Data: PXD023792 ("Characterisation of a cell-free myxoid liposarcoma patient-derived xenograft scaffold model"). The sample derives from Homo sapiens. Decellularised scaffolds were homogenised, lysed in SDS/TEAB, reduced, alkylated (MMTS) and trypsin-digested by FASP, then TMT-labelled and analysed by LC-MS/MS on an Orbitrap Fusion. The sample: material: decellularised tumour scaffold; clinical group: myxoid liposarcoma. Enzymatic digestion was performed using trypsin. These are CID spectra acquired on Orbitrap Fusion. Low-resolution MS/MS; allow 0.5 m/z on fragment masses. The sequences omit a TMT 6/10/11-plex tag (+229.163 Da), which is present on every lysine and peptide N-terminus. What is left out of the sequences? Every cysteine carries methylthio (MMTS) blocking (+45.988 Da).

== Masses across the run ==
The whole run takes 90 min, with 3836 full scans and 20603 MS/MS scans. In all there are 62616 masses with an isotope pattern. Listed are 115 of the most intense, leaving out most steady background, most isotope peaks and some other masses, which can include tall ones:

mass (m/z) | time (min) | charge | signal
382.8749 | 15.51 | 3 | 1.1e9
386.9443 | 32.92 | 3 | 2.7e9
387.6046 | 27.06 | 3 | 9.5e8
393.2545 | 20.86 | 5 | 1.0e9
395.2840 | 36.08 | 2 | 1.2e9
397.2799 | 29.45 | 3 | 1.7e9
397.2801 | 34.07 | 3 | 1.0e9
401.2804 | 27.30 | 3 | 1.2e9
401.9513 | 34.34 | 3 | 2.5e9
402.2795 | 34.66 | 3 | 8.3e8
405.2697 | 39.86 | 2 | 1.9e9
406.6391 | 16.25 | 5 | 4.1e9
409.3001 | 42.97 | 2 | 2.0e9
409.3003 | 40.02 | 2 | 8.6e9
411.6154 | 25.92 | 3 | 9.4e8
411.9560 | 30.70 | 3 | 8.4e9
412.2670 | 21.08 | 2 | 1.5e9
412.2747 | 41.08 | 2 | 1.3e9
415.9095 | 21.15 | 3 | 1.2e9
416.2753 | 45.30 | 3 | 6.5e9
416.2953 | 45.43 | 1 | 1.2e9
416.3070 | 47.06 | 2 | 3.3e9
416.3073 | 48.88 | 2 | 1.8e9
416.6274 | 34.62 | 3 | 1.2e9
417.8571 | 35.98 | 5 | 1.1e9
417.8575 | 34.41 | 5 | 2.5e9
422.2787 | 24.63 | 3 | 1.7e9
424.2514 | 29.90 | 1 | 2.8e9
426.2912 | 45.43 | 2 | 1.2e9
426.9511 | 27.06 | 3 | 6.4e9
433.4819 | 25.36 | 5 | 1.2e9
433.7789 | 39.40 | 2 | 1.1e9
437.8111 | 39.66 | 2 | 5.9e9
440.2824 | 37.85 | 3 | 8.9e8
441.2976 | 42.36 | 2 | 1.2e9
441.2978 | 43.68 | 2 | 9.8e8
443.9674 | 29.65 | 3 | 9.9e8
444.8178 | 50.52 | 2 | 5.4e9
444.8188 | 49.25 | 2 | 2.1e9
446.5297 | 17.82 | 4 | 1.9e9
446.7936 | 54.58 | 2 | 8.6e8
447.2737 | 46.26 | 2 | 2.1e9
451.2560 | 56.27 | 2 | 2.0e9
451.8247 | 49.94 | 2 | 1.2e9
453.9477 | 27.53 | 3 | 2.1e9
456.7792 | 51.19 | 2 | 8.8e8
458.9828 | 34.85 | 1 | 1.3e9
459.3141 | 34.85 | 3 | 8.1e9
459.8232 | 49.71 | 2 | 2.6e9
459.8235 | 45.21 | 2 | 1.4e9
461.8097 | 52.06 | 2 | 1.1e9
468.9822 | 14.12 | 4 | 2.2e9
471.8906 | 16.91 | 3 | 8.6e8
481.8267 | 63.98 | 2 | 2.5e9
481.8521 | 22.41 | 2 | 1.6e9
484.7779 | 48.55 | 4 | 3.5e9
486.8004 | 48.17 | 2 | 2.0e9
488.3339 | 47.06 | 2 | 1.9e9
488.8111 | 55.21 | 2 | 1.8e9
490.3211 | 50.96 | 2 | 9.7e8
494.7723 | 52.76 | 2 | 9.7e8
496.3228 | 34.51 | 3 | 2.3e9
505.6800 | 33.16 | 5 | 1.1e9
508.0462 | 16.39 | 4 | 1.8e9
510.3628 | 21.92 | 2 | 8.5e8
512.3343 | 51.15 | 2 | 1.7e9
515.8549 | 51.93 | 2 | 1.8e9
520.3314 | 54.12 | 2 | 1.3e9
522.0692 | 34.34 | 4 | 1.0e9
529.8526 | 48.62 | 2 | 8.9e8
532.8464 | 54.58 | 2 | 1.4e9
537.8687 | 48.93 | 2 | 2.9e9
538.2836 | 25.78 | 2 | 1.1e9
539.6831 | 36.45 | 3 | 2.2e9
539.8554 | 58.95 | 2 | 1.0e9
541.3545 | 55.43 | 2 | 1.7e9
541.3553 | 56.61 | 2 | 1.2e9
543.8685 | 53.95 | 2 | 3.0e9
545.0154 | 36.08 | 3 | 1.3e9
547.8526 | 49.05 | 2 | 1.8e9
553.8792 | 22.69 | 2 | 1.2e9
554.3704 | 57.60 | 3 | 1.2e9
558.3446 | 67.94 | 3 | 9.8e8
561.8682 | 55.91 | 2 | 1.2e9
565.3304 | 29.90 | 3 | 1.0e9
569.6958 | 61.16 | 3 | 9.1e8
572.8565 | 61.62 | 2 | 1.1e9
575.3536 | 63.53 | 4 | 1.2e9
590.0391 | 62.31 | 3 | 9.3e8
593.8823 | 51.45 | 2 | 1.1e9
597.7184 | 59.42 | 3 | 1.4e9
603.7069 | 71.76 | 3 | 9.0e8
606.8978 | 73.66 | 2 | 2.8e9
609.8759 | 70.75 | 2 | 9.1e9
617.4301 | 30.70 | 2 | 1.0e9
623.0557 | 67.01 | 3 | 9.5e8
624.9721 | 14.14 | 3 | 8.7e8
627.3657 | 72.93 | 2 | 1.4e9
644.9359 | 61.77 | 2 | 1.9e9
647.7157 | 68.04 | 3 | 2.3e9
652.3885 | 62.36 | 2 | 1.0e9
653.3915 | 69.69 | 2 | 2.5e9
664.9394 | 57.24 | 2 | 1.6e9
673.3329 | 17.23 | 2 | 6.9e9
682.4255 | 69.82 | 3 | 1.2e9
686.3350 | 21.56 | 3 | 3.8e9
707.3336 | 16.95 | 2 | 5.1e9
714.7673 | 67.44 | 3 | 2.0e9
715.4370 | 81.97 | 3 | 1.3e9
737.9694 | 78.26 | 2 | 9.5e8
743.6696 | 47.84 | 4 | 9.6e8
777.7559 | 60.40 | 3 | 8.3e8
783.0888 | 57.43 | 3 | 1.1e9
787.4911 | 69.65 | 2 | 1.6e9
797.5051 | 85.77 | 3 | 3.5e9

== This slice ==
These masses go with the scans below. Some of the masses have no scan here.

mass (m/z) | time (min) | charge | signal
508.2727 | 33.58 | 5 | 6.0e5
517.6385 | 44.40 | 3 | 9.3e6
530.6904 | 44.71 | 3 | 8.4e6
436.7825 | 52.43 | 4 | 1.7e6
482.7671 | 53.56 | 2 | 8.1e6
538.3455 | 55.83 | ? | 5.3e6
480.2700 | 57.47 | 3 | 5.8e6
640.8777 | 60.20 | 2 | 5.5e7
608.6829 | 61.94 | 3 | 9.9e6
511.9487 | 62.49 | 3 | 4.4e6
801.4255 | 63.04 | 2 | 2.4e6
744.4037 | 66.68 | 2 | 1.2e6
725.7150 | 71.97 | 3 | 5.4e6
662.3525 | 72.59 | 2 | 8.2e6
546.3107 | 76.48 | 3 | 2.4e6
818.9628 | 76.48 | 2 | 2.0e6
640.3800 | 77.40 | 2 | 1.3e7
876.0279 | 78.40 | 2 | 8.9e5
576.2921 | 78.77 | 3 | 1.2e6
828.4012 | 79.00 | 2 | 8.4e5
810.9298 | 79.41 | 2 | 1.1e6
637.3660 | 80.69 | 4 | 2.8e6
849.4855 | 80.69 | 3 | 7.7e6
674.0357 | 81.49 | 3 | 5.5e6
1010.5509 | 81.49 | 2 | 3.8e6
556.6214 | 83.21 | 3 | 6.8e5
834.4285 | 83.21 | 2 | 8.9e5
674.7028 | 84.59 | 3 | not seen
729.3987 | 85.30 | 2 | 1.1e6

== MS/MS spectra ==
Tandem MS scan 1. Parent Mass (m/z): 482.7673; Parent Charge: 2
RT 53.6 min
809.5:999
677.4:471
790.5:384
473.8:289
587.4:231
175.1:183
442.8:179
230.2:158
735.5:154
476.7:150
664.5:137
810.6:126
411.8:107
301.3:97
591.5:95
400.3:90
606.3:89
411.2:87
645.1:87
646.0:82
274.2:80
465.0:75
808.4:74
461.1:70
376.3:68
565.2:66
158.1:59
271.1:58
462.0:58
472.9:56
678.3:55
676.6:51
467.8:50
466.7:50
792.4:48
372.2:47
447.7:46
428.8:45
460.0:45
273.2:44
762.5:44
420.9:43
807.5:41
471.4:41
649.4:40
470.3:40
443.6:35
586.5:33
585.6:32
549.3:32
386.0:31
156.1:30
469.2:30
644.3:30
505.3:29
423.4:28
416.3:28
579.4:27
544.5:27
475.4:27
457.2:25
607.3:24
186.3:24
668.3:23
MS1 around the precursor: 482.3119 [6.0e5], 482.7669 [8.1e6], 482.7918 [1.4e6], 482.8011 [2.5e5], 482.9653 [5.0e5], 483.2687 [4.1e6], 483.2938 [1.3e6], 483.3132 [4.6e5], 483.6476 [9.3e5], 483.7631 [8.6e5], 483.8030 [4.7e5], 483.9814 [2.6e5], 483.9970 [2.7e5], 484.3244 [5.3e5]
Putative peptide: AVCGALR - almost certain
Marked peaks:
b5: 677.4
b6: 790.5
parent-H2O^2: 473.8
y1: 175.1
y6: 664.5
b1: 301.3
b2: 400.3
b4: 606.3
b5 13C: 678.3
a1: 273.2
a6: 762.5
a5: 649.4
b3: 549.3
y4: 416.3
b4 13C: 607.3

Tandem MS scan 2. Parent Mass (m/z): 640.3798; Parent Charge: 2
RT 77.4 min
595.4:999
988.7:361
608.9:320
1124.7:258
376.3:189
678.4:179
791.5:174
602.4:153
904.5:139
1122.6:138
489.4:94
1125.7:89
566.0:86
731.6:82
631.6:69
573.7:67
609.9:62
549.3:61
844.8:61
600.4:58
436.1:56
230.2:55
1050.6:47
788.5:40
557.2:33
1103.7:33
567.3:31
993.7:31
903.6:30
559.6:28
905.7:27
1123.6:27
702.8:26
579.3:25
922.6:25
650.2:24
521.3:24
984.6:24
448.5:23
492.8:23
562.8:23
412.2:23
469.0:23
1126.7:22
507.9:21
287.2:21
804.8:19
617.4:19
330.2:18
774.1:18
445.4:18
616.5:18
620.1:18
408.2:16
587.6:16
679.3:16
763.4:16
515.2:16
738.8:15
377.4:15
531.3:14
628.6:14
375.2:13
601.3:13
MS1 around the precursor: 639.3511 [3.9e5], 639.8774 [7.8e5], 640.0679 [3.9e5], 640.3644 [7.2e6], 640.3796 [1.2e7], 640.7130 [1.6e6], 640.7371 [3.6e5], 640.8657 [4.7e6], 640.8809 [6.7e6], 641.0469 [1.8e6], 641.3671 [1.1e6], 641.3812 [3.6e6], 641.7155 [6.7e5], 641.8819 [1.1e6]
Putative peptide: GCLELIK - almost certain
Marked peaks:
y1: 376.3
b4: 678.4
b5: 791.5
y3: 602.4
b6: 904.5
y2: 489.4
y4: 731.6
parent-H2O^2: 631.6
b3: 549.3
b2: 436.1
y6: 993.7
a3: 521.3
b1: 287.2
a2: 408.2
b4 13C: 679.3
y1 13C: 377.4
b3-H2O: 531.3

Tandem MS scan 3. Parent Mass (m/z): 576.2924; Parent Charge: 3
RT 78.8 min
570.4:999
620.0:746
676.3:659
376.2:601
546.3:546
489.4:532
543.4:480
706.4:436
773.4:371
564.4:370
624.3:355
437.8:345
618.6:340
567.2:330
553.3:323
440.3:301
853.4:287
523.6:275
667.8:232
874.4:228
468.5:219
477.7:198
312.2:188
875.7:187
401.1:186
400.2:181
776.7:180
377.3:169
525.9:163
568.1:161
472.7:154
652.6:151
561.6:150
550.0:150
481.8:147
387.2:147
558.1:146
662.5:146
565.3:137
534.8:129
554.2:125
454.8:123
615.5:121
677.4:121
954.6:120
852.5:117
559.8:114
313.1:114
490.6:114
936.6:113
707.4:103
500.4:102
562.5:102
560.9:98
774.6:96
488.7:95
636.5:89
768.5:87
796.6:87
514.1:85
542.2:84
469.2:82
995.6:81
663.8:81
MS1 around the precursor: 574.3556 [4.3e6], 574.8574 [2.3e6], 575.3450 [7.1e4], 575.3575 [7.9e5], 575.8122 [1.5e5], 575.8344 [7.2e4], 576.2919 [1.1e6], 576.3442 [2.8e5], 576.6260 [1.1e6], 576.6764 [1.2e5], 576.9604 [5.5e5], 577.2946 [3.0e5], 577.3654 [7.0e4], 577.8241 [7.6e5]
Putative peptide: ALEYFTCALQHR - almost certain
Marked peaks:
parent-H2O^3: 570.4
b3: 543.4
b4: 706.4
y6: 773.4
y5: 624.3
y7^2: 437.8
y4: 553.3
y3: 440.3
b5: 853.4
y7: 874.4
b6^2: 477.7
y2: 312.2
y6^2: 387.2
y4 13C: 554.2
b6: 954.6
b4 13C: 707.4

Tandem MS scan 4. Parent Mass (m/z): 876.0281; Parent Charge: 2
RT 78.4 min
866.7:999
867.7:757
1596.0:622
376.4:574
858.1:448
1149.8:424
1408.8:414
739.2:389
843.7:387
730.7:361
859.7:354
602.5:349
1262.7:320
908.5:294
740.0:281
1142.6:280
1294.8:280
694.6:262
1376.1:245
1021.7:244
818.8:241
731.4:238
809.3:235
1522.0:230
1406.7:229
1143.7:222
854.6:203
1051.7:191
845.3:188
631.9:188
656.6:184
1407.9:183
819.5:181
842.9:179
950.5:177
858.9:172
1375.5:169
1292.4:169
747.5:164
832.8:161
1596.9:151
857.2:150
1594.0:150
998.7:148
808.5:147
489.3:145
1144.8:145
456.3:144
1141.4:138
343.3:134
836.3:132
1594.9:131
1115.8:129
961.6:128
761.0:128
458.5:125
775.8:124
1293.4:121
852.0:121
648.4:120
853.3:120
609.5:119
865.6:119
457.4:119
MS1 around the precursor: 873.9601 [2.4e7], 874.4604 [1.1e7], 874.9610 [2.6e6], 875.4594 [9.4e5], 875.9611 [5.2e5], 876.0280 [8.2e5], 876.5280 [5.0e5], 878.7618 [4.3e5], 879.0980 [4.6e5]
Putative peptide: STYNNVLQLIK - almost certain
Marked peaks:
parent-H2O^2: 866.7
y1: 376.4
b8: 1149.8
y5: 843.7
y4: 730.7
y3: 602.5
b9: 1262.7
b6: 908.5
b7: 1021.7
b5: 809.3
y2: 489.3

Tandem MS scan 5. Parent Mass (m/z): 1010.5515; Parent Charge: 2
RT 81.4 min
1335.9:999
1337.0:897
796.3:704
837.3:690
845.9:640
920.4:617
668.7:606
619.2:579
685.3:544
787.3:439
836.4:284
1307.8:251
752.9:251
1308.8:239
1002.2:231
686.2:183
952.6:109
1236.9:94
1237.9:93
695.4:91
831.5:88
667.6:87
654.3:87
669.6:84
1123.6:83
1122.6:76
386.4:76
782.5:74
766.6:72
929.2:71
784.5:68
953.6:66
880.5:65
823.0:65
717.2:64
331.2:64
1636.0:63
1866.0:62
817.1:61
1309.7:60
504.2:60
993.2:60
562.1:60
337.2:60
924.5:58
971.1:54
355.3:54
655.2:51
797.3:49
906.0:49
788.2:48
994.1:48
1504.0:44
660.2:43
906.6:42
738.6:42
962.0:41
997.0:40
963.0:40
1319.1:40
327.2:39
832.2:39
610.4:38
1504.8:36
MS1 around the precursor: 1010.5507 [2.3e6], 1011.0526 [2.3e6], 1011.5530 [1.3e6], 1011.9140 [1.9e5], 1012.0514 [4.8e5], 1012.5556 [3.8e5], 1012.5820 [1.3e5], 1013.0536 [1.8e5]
Putative peptide: RPLVASVGLNVPASVCY - almost certain
Marked peaks:
b11: 1335.9
b11 13C: 1337.0
b14^2: 796.3
b15^2: 845.9
b16^2: 920.4
b11^2: 668.7
b10^2: 619.2
y6: 685.3
a11: 1307.8
b13^2: 752.9
y6 13C: 686.2
b7: 952.6
b10: 1236.9
b4: 695.4
a4: 667.6
b9: 1122.6
b1: 386.4
b5: 766.6
y7: 784.5
b7 13C: 953.6
y8-H2O: 880.5
y2: 331.2
b13: 1504.0
a5: 738.6
b13 13C: 1504.8

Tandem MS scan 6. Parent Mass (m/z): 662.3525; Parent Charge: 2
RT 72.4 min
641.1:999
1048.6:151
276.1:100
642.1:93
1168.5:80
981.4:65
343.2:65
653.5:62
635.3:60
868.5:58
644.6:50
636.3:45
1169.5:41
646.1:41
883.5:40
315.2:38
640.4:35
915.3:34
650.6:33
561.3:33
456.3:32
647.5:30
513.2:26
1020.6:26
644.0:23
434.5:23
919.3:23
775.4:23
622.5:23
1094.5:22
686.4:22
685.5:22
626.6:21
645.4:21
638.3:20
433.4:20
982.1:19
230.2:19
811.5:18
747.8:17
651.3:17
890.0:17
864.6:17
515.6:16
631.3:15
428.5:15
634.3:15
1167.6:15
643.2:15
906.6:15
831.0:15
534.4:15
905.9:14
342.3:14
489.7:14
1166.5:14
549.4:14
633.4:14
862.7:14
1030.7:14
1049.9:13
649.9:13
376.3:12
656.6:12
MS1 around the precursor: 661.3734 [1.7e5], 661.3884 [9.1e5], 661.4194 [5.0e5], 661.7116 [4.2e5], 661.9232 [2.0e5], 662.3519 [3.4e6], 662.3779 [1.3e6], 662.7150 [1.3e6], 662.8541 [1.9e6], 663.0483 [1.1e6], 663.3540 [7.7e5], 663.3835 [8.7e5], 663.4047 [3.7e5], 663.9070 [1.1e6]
Putative peptide: LLGCLGSETR - almost certain
Marked peaks:
b8: 1048.6
y2: 276.1
y9: 981.4
b1: 343.2
parent-H2O^2: 653.5
y8: 868.5
a1: 315.2
b2: 456.3
b3: 513.2
a8: 1020.6
b7: 919.3
b5: 775.4

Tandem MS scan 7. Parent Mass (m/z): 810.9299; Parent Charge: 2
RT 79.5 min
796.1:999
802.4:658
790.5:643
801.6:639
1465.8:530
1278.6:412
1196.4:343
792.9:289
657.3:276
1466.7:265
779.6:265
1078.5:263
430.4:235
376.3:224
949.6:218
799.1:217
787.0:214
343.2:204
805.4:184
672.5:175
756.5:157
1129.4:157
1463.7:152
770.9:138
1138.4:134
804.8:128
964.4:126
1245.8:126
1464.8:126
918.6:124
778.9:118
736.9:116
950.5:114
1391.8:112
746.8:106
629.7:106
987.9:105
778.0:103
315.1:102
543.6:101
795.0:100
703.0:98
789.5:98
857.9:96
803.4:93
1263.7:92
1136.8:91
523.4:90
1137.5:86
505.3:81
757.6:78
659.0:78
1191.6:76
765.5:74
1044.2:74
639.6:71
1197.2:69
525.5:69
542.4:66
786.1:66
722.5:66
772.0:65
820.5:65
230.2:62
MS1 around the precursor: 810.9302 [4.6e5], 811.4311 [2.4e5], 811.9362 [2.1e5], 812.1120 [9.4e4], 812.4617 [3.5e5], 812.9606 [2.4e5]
Putative peptide: LSLNYECFK - almost certain
Marked peaks:
parent-H2O^2: 802.4
y8: 1278.6
b4: 657.3
y6: 1078.5
b2: 430.4
y1: 376.3
b6: 949.6
b1: 343.2
y3: 672.5
y5: 964.4
b8: 1245.8
b6 13C: 950.5
a1: 315.1
b3: 543.6
y2: 523.4
y2-H2O: 505.3
y7: 1191.6
b3-H2O: 525.5
b5: 820.5

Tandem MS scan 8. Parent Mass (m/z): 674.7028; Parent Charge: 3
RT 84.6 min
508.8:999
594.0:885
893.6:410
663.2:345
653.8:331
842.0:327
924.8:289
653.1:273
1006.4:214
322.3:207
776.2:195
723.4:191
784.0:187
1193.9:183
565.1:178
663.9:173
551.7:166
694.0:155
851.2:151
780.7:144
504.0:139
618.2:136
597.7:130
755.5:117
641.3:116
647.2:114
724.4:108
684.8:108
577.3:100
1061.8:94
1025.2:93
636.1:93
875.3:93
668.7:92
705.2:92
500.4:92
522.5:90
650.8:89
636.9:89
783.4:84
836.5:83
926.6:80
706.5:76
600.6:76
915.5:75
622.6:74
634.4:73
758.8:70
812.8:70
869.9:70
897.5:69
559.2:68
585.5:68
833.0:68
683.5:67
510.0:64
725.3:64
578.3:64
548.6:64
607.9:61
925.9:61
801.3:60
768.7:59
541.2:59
Putative peptide: ILDIANM(+15.99)LGLSNTVM(+15.99)R - almost certain
Marked peaks:
b7^2: 508.8
b9^2: 594.0
y8: 893.6
b14-H2O^2: 842.0
b15^2: 924.8
y9: 1006.4
y2: 322.3
y6: 723.4
y14^2: 784.0
b11^2: 694.0
b14^2: 851.2
y9^2: 504.0
b5: 755.5
y6 13C: 724.4
y10^2: 577.3
y5: 636.1
y4: 522.5
b10^2: 650.8
y7: 836.5
y6-NH3: 706.5
b15-H2O^2: 915.5
y11^2: 634.4

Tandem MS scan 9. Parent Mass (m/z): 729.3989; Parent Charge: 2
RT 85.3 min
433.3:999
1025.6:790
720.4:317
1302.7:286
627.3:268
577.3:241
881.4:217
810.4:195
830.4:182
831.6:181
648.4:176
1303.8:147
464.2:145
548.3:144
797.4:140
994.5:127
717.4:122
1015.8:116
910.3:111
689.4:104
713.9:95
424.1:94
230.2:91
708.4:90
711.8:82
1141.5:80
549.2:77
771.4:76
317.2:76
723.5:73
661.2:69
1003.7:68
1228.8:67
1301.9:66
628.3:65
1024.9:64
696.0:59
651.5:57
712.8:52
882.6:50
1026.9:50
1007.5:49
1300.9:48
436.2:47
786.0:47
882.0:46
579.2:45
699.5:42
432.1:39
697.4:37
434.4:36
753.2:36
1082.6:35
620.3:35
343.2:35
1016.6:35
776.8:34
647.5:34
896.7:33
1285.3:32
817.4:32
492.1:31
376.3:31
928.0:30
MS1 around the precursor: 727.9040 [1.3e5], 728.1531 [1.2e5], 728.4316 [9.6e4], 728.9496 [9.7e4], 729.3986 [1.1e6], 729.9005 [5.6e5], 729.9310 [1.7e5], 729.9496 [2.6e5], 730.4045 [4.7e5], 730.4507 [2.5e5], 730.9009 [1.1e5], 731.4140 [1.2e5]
Putative peptide: SFLACLDGK - almost certain
Marked peaks:
y2: 433.3
b7: 1025.6
parent-H2O^2: 720.4
b3: 577.3
y6: 881.4
y5: 810.4
b4: 648.4
b2: 464.2
y3: 548.3
b5: 797.4
y7: 994.5
b6: 910.3
y8: 1141.5
b1: 317.2
b7-H2O: 1007.5
a2: 436.2
y2 13C: 434.4
b8: 1082.6
y1: 376.3

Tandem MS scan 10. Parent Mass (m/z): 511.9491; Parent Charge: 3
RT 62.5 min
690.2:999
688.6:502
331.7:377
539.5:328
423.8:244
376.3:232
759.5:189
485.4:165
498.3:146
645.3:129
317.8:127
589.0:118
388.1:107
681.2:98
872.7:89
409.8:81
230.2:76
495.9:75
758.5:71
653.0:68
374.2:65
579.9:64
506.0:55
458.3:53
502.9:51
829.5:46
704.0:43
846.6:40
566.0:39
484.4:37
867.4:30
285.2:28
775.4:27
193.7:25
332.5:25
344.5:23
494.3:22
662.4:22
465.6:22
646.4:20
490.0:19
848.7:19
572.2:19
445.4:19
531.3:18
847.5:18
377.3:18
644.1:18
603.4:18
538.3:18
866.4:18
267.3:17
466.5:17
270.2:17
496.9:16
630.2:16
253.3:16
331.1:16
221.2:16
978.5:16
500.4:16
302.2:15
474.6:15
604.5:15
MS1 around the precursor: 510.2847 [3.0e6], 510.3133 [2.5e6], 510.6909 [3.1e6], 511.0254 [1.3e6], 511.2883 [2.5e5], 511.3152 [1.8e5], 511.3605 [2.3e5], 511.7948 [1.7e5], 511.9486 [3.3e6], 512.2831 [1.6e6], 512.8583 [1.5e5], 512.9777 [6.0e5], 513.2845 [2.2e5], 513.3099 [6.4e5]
Putative peptide: RFEIACYK - almost certain
Marked peaks:
y3: 688.6
b3^2: 331.7
y2: 539.5
b5^2: 423.8
y1: 376.3
y4: 759.5
b6^2: 498.3
b4^2: 388.1
y5: 872.7
b7^2: 579.9
b5: 846.6
y7-H2O^2: 566.0
b3: 662.4
b5 13C: 847.5
y1 13C: 377.3

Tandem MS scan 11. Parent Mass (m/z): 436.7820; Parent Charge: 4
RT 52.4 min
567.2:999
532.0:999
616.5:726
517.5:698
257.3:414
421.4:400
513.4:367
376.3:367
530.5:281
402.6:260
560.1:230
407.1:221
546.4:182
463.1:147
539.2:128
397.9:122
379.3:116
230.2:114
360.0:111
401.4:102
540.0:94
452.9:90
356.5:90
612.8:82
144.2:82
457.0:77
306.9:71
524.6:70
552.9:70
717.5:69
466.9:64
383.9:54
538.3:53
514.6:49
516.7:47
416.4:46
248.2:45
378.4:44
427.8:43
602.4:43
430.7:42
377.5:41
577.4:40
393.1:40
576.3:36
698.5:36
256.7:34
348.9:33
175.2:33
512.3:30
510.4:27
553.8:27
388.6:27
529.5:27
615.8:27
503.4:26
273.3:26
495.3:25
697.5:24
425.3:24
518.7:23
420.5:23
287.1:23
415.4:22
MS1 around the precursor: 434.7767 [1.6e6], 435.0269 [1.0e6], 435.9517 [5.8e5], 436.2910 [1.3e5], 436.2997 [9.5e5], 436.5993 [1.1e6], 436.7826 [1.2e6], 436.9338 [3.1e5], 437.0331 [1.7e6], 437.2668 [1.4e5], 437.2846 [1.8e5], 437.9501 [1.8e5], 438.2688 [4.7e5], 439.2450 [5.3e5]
Putative peptide: GIKFEVVHK - almost certain
Marked peaks:
b6^2: 567.2
b7^2: 616.5
b5^2: 517.5
y2^2: 257.3
y2: 513.4
y1: 376.3
b3^2: 379.3
b4^2: 452.9
y4^2: 356.5
b1^2: 144.2
y2 13C: 514.6
b1: 287.1

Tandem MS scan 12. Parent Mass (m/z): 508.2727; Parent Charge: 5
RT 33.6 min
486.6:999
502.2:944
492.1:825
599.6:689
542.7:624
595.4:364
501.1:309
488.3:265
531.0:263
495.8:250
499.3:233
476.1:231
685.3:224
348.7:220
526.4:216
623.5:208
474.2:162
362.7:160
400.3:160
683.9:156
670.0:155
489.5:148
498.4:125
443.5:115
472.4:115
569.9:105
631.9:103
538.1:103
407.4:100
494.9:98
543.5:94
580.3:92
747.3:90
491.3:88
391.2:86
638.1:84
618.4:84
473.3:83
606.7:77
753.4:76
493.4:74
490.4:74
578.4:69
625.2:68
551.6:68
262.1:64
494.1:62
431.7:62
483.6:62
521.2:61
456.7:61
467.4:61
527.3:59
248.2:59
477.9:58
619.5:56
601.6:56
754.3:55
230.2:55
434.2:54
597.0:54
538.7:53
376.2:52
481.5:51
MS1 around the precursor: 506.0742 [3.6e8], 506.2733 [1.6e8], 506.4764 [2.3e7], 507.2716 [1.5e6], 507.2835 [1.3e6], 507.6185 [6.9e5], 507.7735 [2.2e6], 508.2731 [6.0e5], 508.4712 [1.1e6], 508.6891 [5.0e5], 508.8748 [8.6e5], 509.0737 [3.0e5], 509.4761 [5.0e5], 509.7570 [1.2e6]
Putative peptide: no reliable match

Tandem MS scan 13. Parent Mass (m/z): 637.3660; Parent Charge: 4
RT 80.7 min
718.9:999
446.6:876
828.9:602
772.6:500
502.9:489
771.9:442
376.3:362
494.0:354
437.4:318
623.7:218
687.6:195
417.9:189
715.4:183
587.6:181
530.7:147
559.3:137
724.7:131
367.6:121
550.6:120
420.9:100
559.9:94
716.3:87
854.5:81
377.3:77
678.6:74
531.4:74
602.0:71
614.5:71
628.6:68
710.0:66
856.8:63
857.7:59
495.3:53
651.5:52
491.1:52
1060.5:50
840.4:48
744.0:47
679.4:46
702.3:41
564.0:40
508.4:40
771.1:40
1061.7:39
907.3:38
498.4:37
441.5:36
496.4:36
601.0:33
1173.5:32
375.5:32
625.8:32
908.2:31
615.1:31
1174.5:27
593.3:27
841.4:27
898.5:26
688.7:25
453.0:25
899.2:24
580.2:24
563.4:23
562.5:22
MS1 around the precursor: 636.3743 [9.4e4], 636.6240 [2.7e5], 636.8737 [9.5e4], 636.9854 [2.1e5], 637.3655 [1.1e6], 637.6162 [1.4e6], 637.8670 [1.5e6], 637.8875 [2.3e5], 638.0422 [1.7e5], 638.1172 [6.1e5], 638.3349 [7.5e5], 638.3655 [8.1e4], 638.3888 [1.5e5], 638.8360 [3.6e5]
Putative peptide: DQGPNVCALQQILGTKK - almost certain
Marked peaks:
y4^2: 446.6
b13^2: 828.9
y5^2: 502.9
b12^2: 771.9
y1: 376.3
y7^2: 623.7
y8^2: 687.6
y3^2: 417.9
b11^2: 715.4
b9^2: 587.6
b8^2: 530.7
y6^2: 559.3
y2^2: 367.6
b6^2: 420.9
y11^2: 854.5
y1 13C: 377.3
b10^2: 651.5
b8: 1060.5
b6: 840.4
y9^2: 744.0
b8 13C: 1061.7
b9: 1173.5
b9 13C: 1174.5
b6 13C: 841.4

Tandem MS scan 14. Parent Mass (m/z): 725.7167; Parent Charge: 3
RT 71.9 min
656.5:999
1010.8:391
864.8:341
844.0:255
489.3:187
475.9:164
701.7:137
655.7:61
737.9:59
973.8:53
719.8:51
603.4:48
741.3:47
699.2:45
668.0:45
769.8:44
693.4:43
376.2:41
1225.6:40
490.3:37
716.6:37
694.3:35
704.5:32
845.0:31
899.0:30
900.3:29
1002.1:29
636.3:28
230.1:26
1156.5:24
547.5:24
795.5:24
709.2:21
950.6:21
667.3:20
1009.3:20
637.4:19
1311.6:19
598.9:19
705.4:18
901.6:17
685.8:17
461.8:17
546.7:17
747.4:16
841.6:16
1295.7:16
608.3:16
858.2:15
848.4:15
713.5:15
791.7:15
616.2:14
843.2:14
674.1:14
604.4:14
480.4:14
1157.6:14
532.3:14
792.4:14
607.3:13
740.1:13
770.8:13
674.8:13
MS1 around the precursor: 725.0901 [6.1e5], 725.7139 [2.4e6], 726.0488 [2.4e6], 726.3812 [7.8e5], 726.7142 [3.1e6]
Putative peptide: CTLKPCDYPDIK - almost certain
Marked peaks:
b7^2: 656.5
y5: 864.8
b10^2: 844.0
y2: 489.3
b4^2: 475.9
y4: 701.7
b8^2: 737.9
parent-H2O^3: 719.8
y1: 376.2
y8: 1225.6
y11^2: 899.0
b4: 950.6

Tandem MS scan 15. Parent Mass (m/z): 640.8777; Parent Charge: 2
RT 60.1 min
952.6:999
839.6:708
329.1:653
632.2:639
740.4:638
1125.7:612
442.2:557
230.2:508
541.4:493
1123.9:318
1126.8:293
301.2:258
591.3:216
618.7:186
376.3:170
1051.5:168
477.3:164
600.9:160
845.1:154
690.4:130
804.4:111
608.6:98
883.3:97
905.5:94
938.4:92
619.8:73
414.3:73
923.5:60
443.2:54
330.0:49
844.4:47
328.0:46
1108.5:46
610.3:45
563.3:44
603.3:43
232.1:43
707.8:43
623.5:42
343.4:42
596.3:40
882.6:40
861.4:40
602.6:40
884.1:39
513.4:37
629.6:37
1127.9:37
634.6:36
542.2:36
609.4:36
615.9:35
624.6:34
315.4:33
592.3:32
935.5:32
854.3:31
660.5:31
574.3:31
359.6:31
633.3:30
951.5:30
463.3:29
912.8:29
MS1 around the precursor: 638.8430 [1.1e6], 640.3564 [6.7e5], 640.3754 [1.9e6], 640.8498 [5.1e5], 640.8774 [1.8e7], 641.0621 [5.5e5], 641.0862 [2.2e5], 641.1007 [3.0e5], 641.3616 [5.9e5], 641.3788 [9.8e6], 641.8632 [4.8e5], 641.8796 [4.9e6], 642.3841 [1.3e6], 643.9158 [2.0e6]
Putative peptide: VIVCNTK - almost certain
Marked peaks:
y6: 952.6
y5: 839.6
b1: 329.1
parent-H2O^2: 632.2
y4: 740.4
b2: 442.2
b3: 541.4
a1: 301.2
y3: 591.3
y1: 376.3
y2: 477.3
b4: 690.4
b5: 804.4
b6: 905.5
a2: 414.3
b2 13C: 443.2
a3: 513.4
b3 13C: 542.2
y3 13C: 592.3
y6-NH3: 935.5
y3-NH3: 574.3

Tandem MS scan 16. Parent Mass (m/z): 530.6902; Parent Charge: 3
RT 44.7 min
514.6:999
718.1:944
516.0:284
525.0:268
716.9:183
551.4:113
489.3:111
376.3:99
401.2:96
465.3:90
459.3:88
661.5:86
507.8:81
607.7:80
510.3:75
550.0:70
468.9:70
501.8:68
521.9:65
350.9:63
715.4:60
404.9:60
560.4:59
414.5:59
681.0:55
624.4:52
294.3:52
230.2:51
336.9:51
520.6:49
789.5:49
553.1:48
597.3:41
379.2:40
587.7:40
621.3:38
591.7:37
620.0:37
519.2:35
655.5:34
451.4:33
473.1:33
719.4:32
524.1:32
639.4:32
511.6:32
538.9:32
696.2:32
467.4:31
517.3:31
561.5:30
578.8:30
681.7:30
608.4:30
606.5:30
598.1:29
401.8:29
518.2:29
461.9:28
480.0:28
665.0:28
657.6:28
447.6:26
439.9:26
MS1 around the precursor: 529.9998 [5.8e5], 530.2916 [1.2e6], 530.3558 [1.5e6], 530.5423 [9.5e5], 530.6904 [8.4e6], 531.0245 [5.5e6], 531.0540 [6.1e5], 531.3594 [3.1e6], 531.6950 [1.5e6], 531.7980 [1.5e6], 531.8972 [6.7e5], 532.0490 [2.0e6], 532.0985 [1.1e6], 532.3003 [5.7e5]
Putative peptide: KITQTALK - almost certain
Marked peaks:
b5^2: 516.0
parent-H2O^3: 525.0
b6^2: 551.4
y2: 489.3
y1: 376.3
b3^2: 401.2
b4^2: 465.3
y4: 661.5
b7^2: 607.7
y3: 560.4
y5: 789.5

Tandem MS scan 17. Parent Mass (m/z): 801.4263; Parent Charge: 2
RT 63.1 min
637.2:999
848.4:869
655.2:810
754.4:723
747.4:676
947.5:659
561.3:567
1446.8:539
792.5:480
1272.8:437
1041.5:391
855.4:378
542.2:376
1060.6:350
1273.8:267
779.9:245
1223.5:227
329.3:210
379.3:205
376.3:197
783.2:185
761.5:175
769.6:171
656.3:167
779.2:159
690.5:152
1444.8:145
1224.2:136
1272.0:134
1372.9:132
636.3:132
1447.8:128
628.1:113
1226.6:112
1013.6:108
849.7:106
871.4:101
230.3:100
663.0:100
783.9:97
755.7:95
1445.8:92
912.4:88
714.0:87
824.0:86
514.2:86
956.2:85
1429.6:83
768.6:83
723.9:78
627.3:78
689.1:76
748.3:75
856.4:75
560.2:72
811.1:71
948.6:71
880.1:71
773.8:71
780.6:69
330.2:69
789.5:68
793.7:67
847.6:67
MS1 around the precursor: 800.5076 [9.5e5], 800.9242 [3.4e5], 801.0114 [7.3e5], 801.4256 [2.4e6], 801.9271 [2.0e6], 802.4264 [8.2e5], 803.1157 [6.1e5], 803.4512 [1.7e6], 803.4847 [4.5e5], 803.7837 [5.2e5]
Putative peptide: CYLVTGEGQK - almost certain
Marked peaks:
b3-H2O: 637.2
y6: 848.4
b3: 655.2
b4: 754.4
y5: 747.4
y7: 947.5
y3: 561.3
parent-H2O^2: 792.5
b7: 1041.5
b5: 855.4
b2: 542.2
y8: 1060.6
b1: 379.3
y1: 376.3
b3 13C: 656.3
y4: 690.5
b9: 1226.6
b6: 912.4
a2: 514.2
a3: 627.3
y5 13C: 748.3
b5 13C: 856.4
y7 13C: 948.6

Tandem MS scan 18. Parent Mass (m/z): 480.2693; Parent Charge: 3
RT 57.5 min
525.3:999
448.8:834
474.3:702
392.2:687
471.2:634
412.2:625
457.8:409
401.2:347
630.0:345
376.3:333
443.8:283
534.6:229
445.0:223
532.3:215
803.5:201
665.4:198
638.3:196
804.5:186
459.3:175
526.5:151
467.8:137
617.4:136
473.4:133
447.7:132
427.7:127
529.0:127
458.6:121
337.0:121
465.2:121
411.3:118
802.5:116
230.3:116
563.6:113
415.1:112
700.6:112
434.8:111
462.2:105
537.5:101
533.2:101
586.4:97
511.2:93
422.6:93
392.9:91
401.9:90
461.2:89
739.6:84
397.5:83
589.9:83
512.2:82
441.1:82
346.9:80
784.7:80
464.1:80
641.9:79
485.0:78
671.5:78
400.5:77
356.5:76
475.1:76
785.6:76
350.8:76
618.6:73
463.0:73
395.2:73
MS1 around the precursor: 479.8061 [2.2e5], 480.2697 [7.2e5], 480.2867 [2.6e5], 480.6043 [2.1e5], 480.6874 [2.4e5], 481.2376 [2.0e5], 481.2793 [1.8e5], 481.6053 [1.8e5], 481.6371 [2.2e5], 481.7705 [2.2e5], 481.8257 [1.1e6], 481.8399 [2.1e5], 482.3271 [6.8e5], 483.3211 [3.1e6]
Putative peptide: HLGYTLCK - highly likely
Marked peaks:
y2: 525.3
b6-H2O^2: 448.8
parent-H2O^3: 474.3
b5-H2O^2: 392.2
b6^2: 457.8
b5^2: 401.2
y1: 376.3
b7^2: 532.3
y3: 638.3
b2-H2O: 462.2
y4: 739.6
b4^2: 350.8

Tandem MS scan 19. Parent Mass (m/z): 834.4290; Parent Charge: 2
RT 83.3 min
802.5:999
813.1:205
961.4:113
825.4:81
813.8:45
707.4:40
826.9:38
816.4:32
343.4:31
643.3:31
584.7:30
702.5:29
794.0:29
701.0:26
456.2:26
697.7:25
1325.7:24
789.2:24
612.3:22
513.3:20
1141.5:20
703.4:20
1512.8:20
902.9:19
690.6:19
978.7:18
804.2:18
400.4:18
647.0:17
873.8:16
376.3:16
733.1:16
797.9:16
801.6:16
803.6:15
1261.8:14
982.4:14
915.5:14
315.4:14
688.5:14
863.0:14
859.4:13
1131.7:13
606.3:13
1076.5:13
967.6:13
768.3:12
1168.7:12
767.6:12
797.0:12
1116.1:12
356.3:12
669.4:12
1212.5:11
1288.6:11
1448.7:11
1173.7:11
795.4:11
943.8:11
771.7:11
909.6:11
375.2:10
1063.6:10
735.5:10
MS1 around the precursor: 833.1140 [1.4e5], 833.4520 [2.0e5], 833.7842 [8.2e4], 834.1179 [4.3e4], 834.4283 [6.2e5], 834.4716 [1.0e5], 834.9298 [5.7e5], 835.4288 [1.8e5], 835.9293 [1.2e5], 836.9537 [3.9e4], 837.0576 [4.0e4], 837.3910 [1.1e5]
Putative peptide: IIQLCDGIM(+15.99)ASGR - highly likely
Marked peaks:
b6: 961.4
parent-H2O^2: 825.4
y7: 707.4
b1: 343.4
b3: 584.7
b2: 456.2
b4: 697.7
y12: 1325.7

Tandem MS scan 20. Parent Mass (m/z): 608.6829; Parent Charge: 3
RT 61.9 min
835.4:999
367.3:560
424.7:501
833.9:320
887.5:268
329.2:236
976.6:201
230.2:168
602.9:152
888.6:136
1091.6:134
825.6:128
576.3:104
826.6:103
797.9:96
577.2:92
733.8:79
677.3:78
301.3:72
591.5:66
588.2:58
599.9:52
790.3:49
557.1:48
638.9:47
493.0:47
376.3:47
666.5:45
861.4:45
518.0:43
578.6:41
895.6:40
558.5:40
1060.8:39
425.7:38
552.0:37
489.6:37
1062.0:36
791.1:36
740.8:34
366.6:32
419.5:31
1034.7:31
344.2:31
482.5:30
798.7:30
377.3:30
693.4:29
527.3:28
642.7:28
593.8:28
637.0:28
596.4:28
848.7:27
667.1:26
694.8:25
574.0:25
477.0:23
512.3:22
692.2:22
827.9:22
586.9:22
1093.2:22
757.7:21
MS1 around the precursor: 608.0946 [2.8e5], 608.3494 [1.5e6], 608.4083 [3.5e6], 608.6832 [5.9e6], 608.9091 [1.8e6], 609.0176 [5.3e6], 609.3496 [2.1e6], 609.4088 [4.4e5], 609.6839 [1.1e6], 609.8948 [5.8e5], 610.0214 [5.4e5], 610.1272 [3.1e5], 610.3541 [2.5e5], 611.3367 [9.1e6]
Putative peptide: NCLALADDKK - almost certain
Marked peaks:
y2^2: 367.3
y3^2: 424.7
b7: 976.6
parent-H2O^3: 602.9
b8: 1091.6
b4: 677.3
y1: 376.3
y8^2: 666.5
b6: 861.4
y5^2: 518.0
y5: 1034.7
b1: 344.2
y3: 848.7

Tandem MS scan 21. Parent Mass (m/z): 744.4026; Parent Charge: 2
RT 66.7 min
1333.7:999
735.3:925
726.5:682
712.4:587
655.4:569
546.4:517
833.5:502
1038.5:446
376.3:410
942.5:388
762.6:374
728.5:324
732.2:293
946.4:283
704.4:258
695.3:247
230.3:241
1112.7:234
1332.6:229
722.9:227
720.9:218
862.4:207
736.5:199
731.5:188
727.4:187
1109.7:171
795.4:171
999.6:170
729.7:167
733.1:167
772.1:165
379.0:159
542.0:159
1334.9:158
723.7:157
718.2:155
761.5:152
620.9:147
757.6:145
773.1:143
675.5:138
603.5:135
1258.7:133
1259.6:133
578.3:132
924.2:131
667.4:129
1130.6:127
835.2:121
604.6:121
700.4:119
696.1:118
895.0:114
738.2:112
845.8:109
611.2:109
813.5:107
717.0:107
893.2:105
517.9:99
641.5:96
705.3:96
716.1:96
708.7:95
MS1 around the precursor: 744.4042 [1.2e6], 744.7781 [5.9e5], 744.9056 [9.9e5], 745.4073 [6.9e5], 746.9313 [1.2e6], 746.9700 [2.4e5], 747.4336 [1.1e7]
Putative peptide: CYLASEGLK - almost certain
Marked peaks:
parent-H2O^2: 735.3
b4: 726.5
b3: 655.4
y3: 546.4
y6: 833.5
y1: 376.3
b6: 942.5
y5: 762.6
b8: 1112.7
b4 13C: 727.4
y8: 1109.7
b5-H2O: 795.4
b7: 999.6
y4: 675.5
b5: 813.5

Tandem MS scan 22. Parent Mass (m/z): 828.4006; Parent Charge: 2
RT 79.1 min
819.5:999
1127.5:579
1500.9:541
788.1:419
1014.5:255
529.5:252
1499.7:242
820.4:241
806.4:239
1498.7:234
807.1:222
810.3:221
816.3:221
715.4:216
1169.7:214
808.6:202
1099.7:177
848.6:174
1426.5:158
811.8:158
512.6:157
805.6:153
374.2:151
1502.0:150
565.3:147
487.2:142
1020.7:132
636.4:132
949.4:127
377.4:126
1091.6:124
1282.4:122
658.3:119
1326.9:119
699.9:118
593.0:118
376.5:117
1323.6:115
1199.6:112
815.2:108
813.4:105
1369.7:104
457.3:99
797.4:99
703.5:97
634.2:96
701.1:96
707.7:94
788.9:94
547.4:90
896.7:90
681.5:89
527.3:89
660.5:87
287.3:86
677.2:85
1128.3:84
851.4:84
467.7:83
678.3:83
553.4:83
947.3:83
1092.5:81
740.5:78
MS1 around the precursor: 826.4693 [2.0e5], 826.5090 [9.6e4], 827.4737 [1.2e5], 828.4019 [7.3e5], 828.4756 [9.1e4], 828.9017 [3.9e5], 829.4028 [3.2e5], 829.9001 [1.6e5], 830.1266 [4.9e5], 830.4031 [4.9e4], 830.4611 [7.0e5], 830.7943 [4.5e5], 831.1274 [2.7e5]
Putative peptide: GSLCATCGLPVTGR - almost certain
Marked peaks:
parent-H2O^2: 819.5
b9: 1127.5
b8: 1014.5
y5: 529.5
y11: 1169.7
b6: 808.6
y8: 848.6
b2: 374.2
b3: 487.2
y10: 1020.7
b4: 636.4
y9: 949.4
b11: 1323.6
y13: 1369.7
b5: 707.7
y7-H2O: 681.5
b1: 287.3

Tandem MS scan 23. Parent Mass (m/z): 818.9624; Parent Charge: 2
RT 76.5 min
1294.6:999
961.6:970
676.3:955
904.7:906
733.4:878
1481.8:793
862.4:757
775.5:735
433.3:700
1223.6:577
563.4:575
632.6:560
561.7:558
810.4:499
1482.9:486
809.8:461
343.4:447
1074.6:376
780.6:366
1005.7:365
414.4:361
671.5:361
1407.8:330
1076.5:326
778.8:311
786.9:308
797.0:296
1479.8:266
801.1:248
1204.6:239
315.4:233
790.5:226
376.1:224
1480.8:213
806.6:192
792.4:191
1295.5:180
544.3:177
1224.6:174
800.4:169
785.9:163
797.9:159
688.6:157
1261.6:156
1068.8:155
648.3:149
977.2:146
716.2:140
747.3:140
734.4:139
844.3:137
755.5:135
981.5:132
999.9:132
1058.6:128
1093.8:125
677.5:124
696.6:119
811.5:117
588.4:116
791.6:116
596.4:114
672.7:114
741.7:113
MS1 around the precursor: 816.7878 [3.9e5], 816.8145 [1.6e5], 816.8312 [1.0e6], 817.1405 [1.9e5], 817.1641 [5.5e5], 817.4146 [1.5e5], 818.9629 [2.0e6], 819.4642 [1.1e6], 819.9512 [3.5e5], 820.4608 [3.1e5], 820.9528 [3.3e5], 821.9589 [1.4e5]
Putative peptide: LACIVETAQGK - almost certain
Marked peaks:
y10: 1294.6
y7: 961.6
b4: 676.3
b6: 904.7
y5: 733.4
y6: 862.4
b5: 775.5
y2: 433.3
y9: 1223.6
b3: 563.4
y4: 632.6
y3: 561.7
parent-H2O^2: 809.8
b1: 343.4
y8: 1074.6
b7: 1005.7
b2: 414.4
b8: 1076.5
b9: 1204.6
a1: 315.4
y1: 376.1
y10 13C: 1295.5
y3-NH3: 544.3
y9 13C: 1224.6
b10: 1261.6
a4 or y10^2: 648.3
y5 13C: 734.4
b8-H2O: 1058.6
b4 13C: 677.5

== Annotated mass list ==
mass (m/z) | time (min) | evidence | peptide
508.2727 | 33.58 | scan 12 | unlabelled
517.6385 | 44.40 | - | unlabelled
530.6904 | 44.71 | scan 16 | KITQTALK
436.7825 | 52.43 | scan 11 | GIKFEVVHK
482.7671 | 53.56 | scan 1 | AVCGALR
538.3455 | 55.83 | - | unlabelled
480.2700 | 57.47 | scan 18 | HLGYTLCK
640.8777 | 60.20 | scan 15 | VIVCNTK
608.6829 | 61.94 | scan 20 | NCLALADDKK
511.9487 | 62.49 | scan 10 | RFEIACYK
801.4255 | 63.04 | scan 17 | CYLVTGEGQK
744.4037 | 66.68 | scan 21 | CYLASEGLK
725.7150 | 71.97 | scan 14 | CTLKPCDYPDIK
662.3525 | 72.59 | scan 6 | LLGCLGSETR
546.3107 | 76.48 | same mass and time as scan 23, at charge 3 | LACIVETAQGK
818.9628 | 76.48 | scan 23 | LACIVETAQGK
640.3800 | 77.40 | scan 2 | GCLELIK
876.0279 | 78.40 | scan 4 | STYNNVLQLIK
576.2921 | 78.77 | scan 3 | ALEYFTCALQHR
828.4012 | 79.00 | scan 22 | GSLCATCGLPVTGR
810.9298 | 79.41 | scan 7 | LSLNYECFK
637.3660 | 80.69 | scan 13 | DQGPNVCALQQILGTKK
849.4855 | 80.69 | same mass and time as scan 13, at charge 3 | DQGPNVCALQQILGTKK
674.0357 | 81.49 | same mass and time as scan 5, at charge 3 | RPLVASVGLNVPASVCY
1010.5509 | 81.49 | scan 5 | RPLVASVGLNVPASVCY
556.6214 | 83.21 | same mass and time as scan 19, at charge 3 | IIQLCDGIM(+15.99)ASGR
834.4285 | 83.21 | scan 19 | IIQLCDGIM(+15.99)ASGR
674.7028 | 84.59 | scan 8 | ILDIANM(+15.99)LGLSNTVM(+15.99)R
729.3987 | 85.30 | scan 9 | SFLACLDGK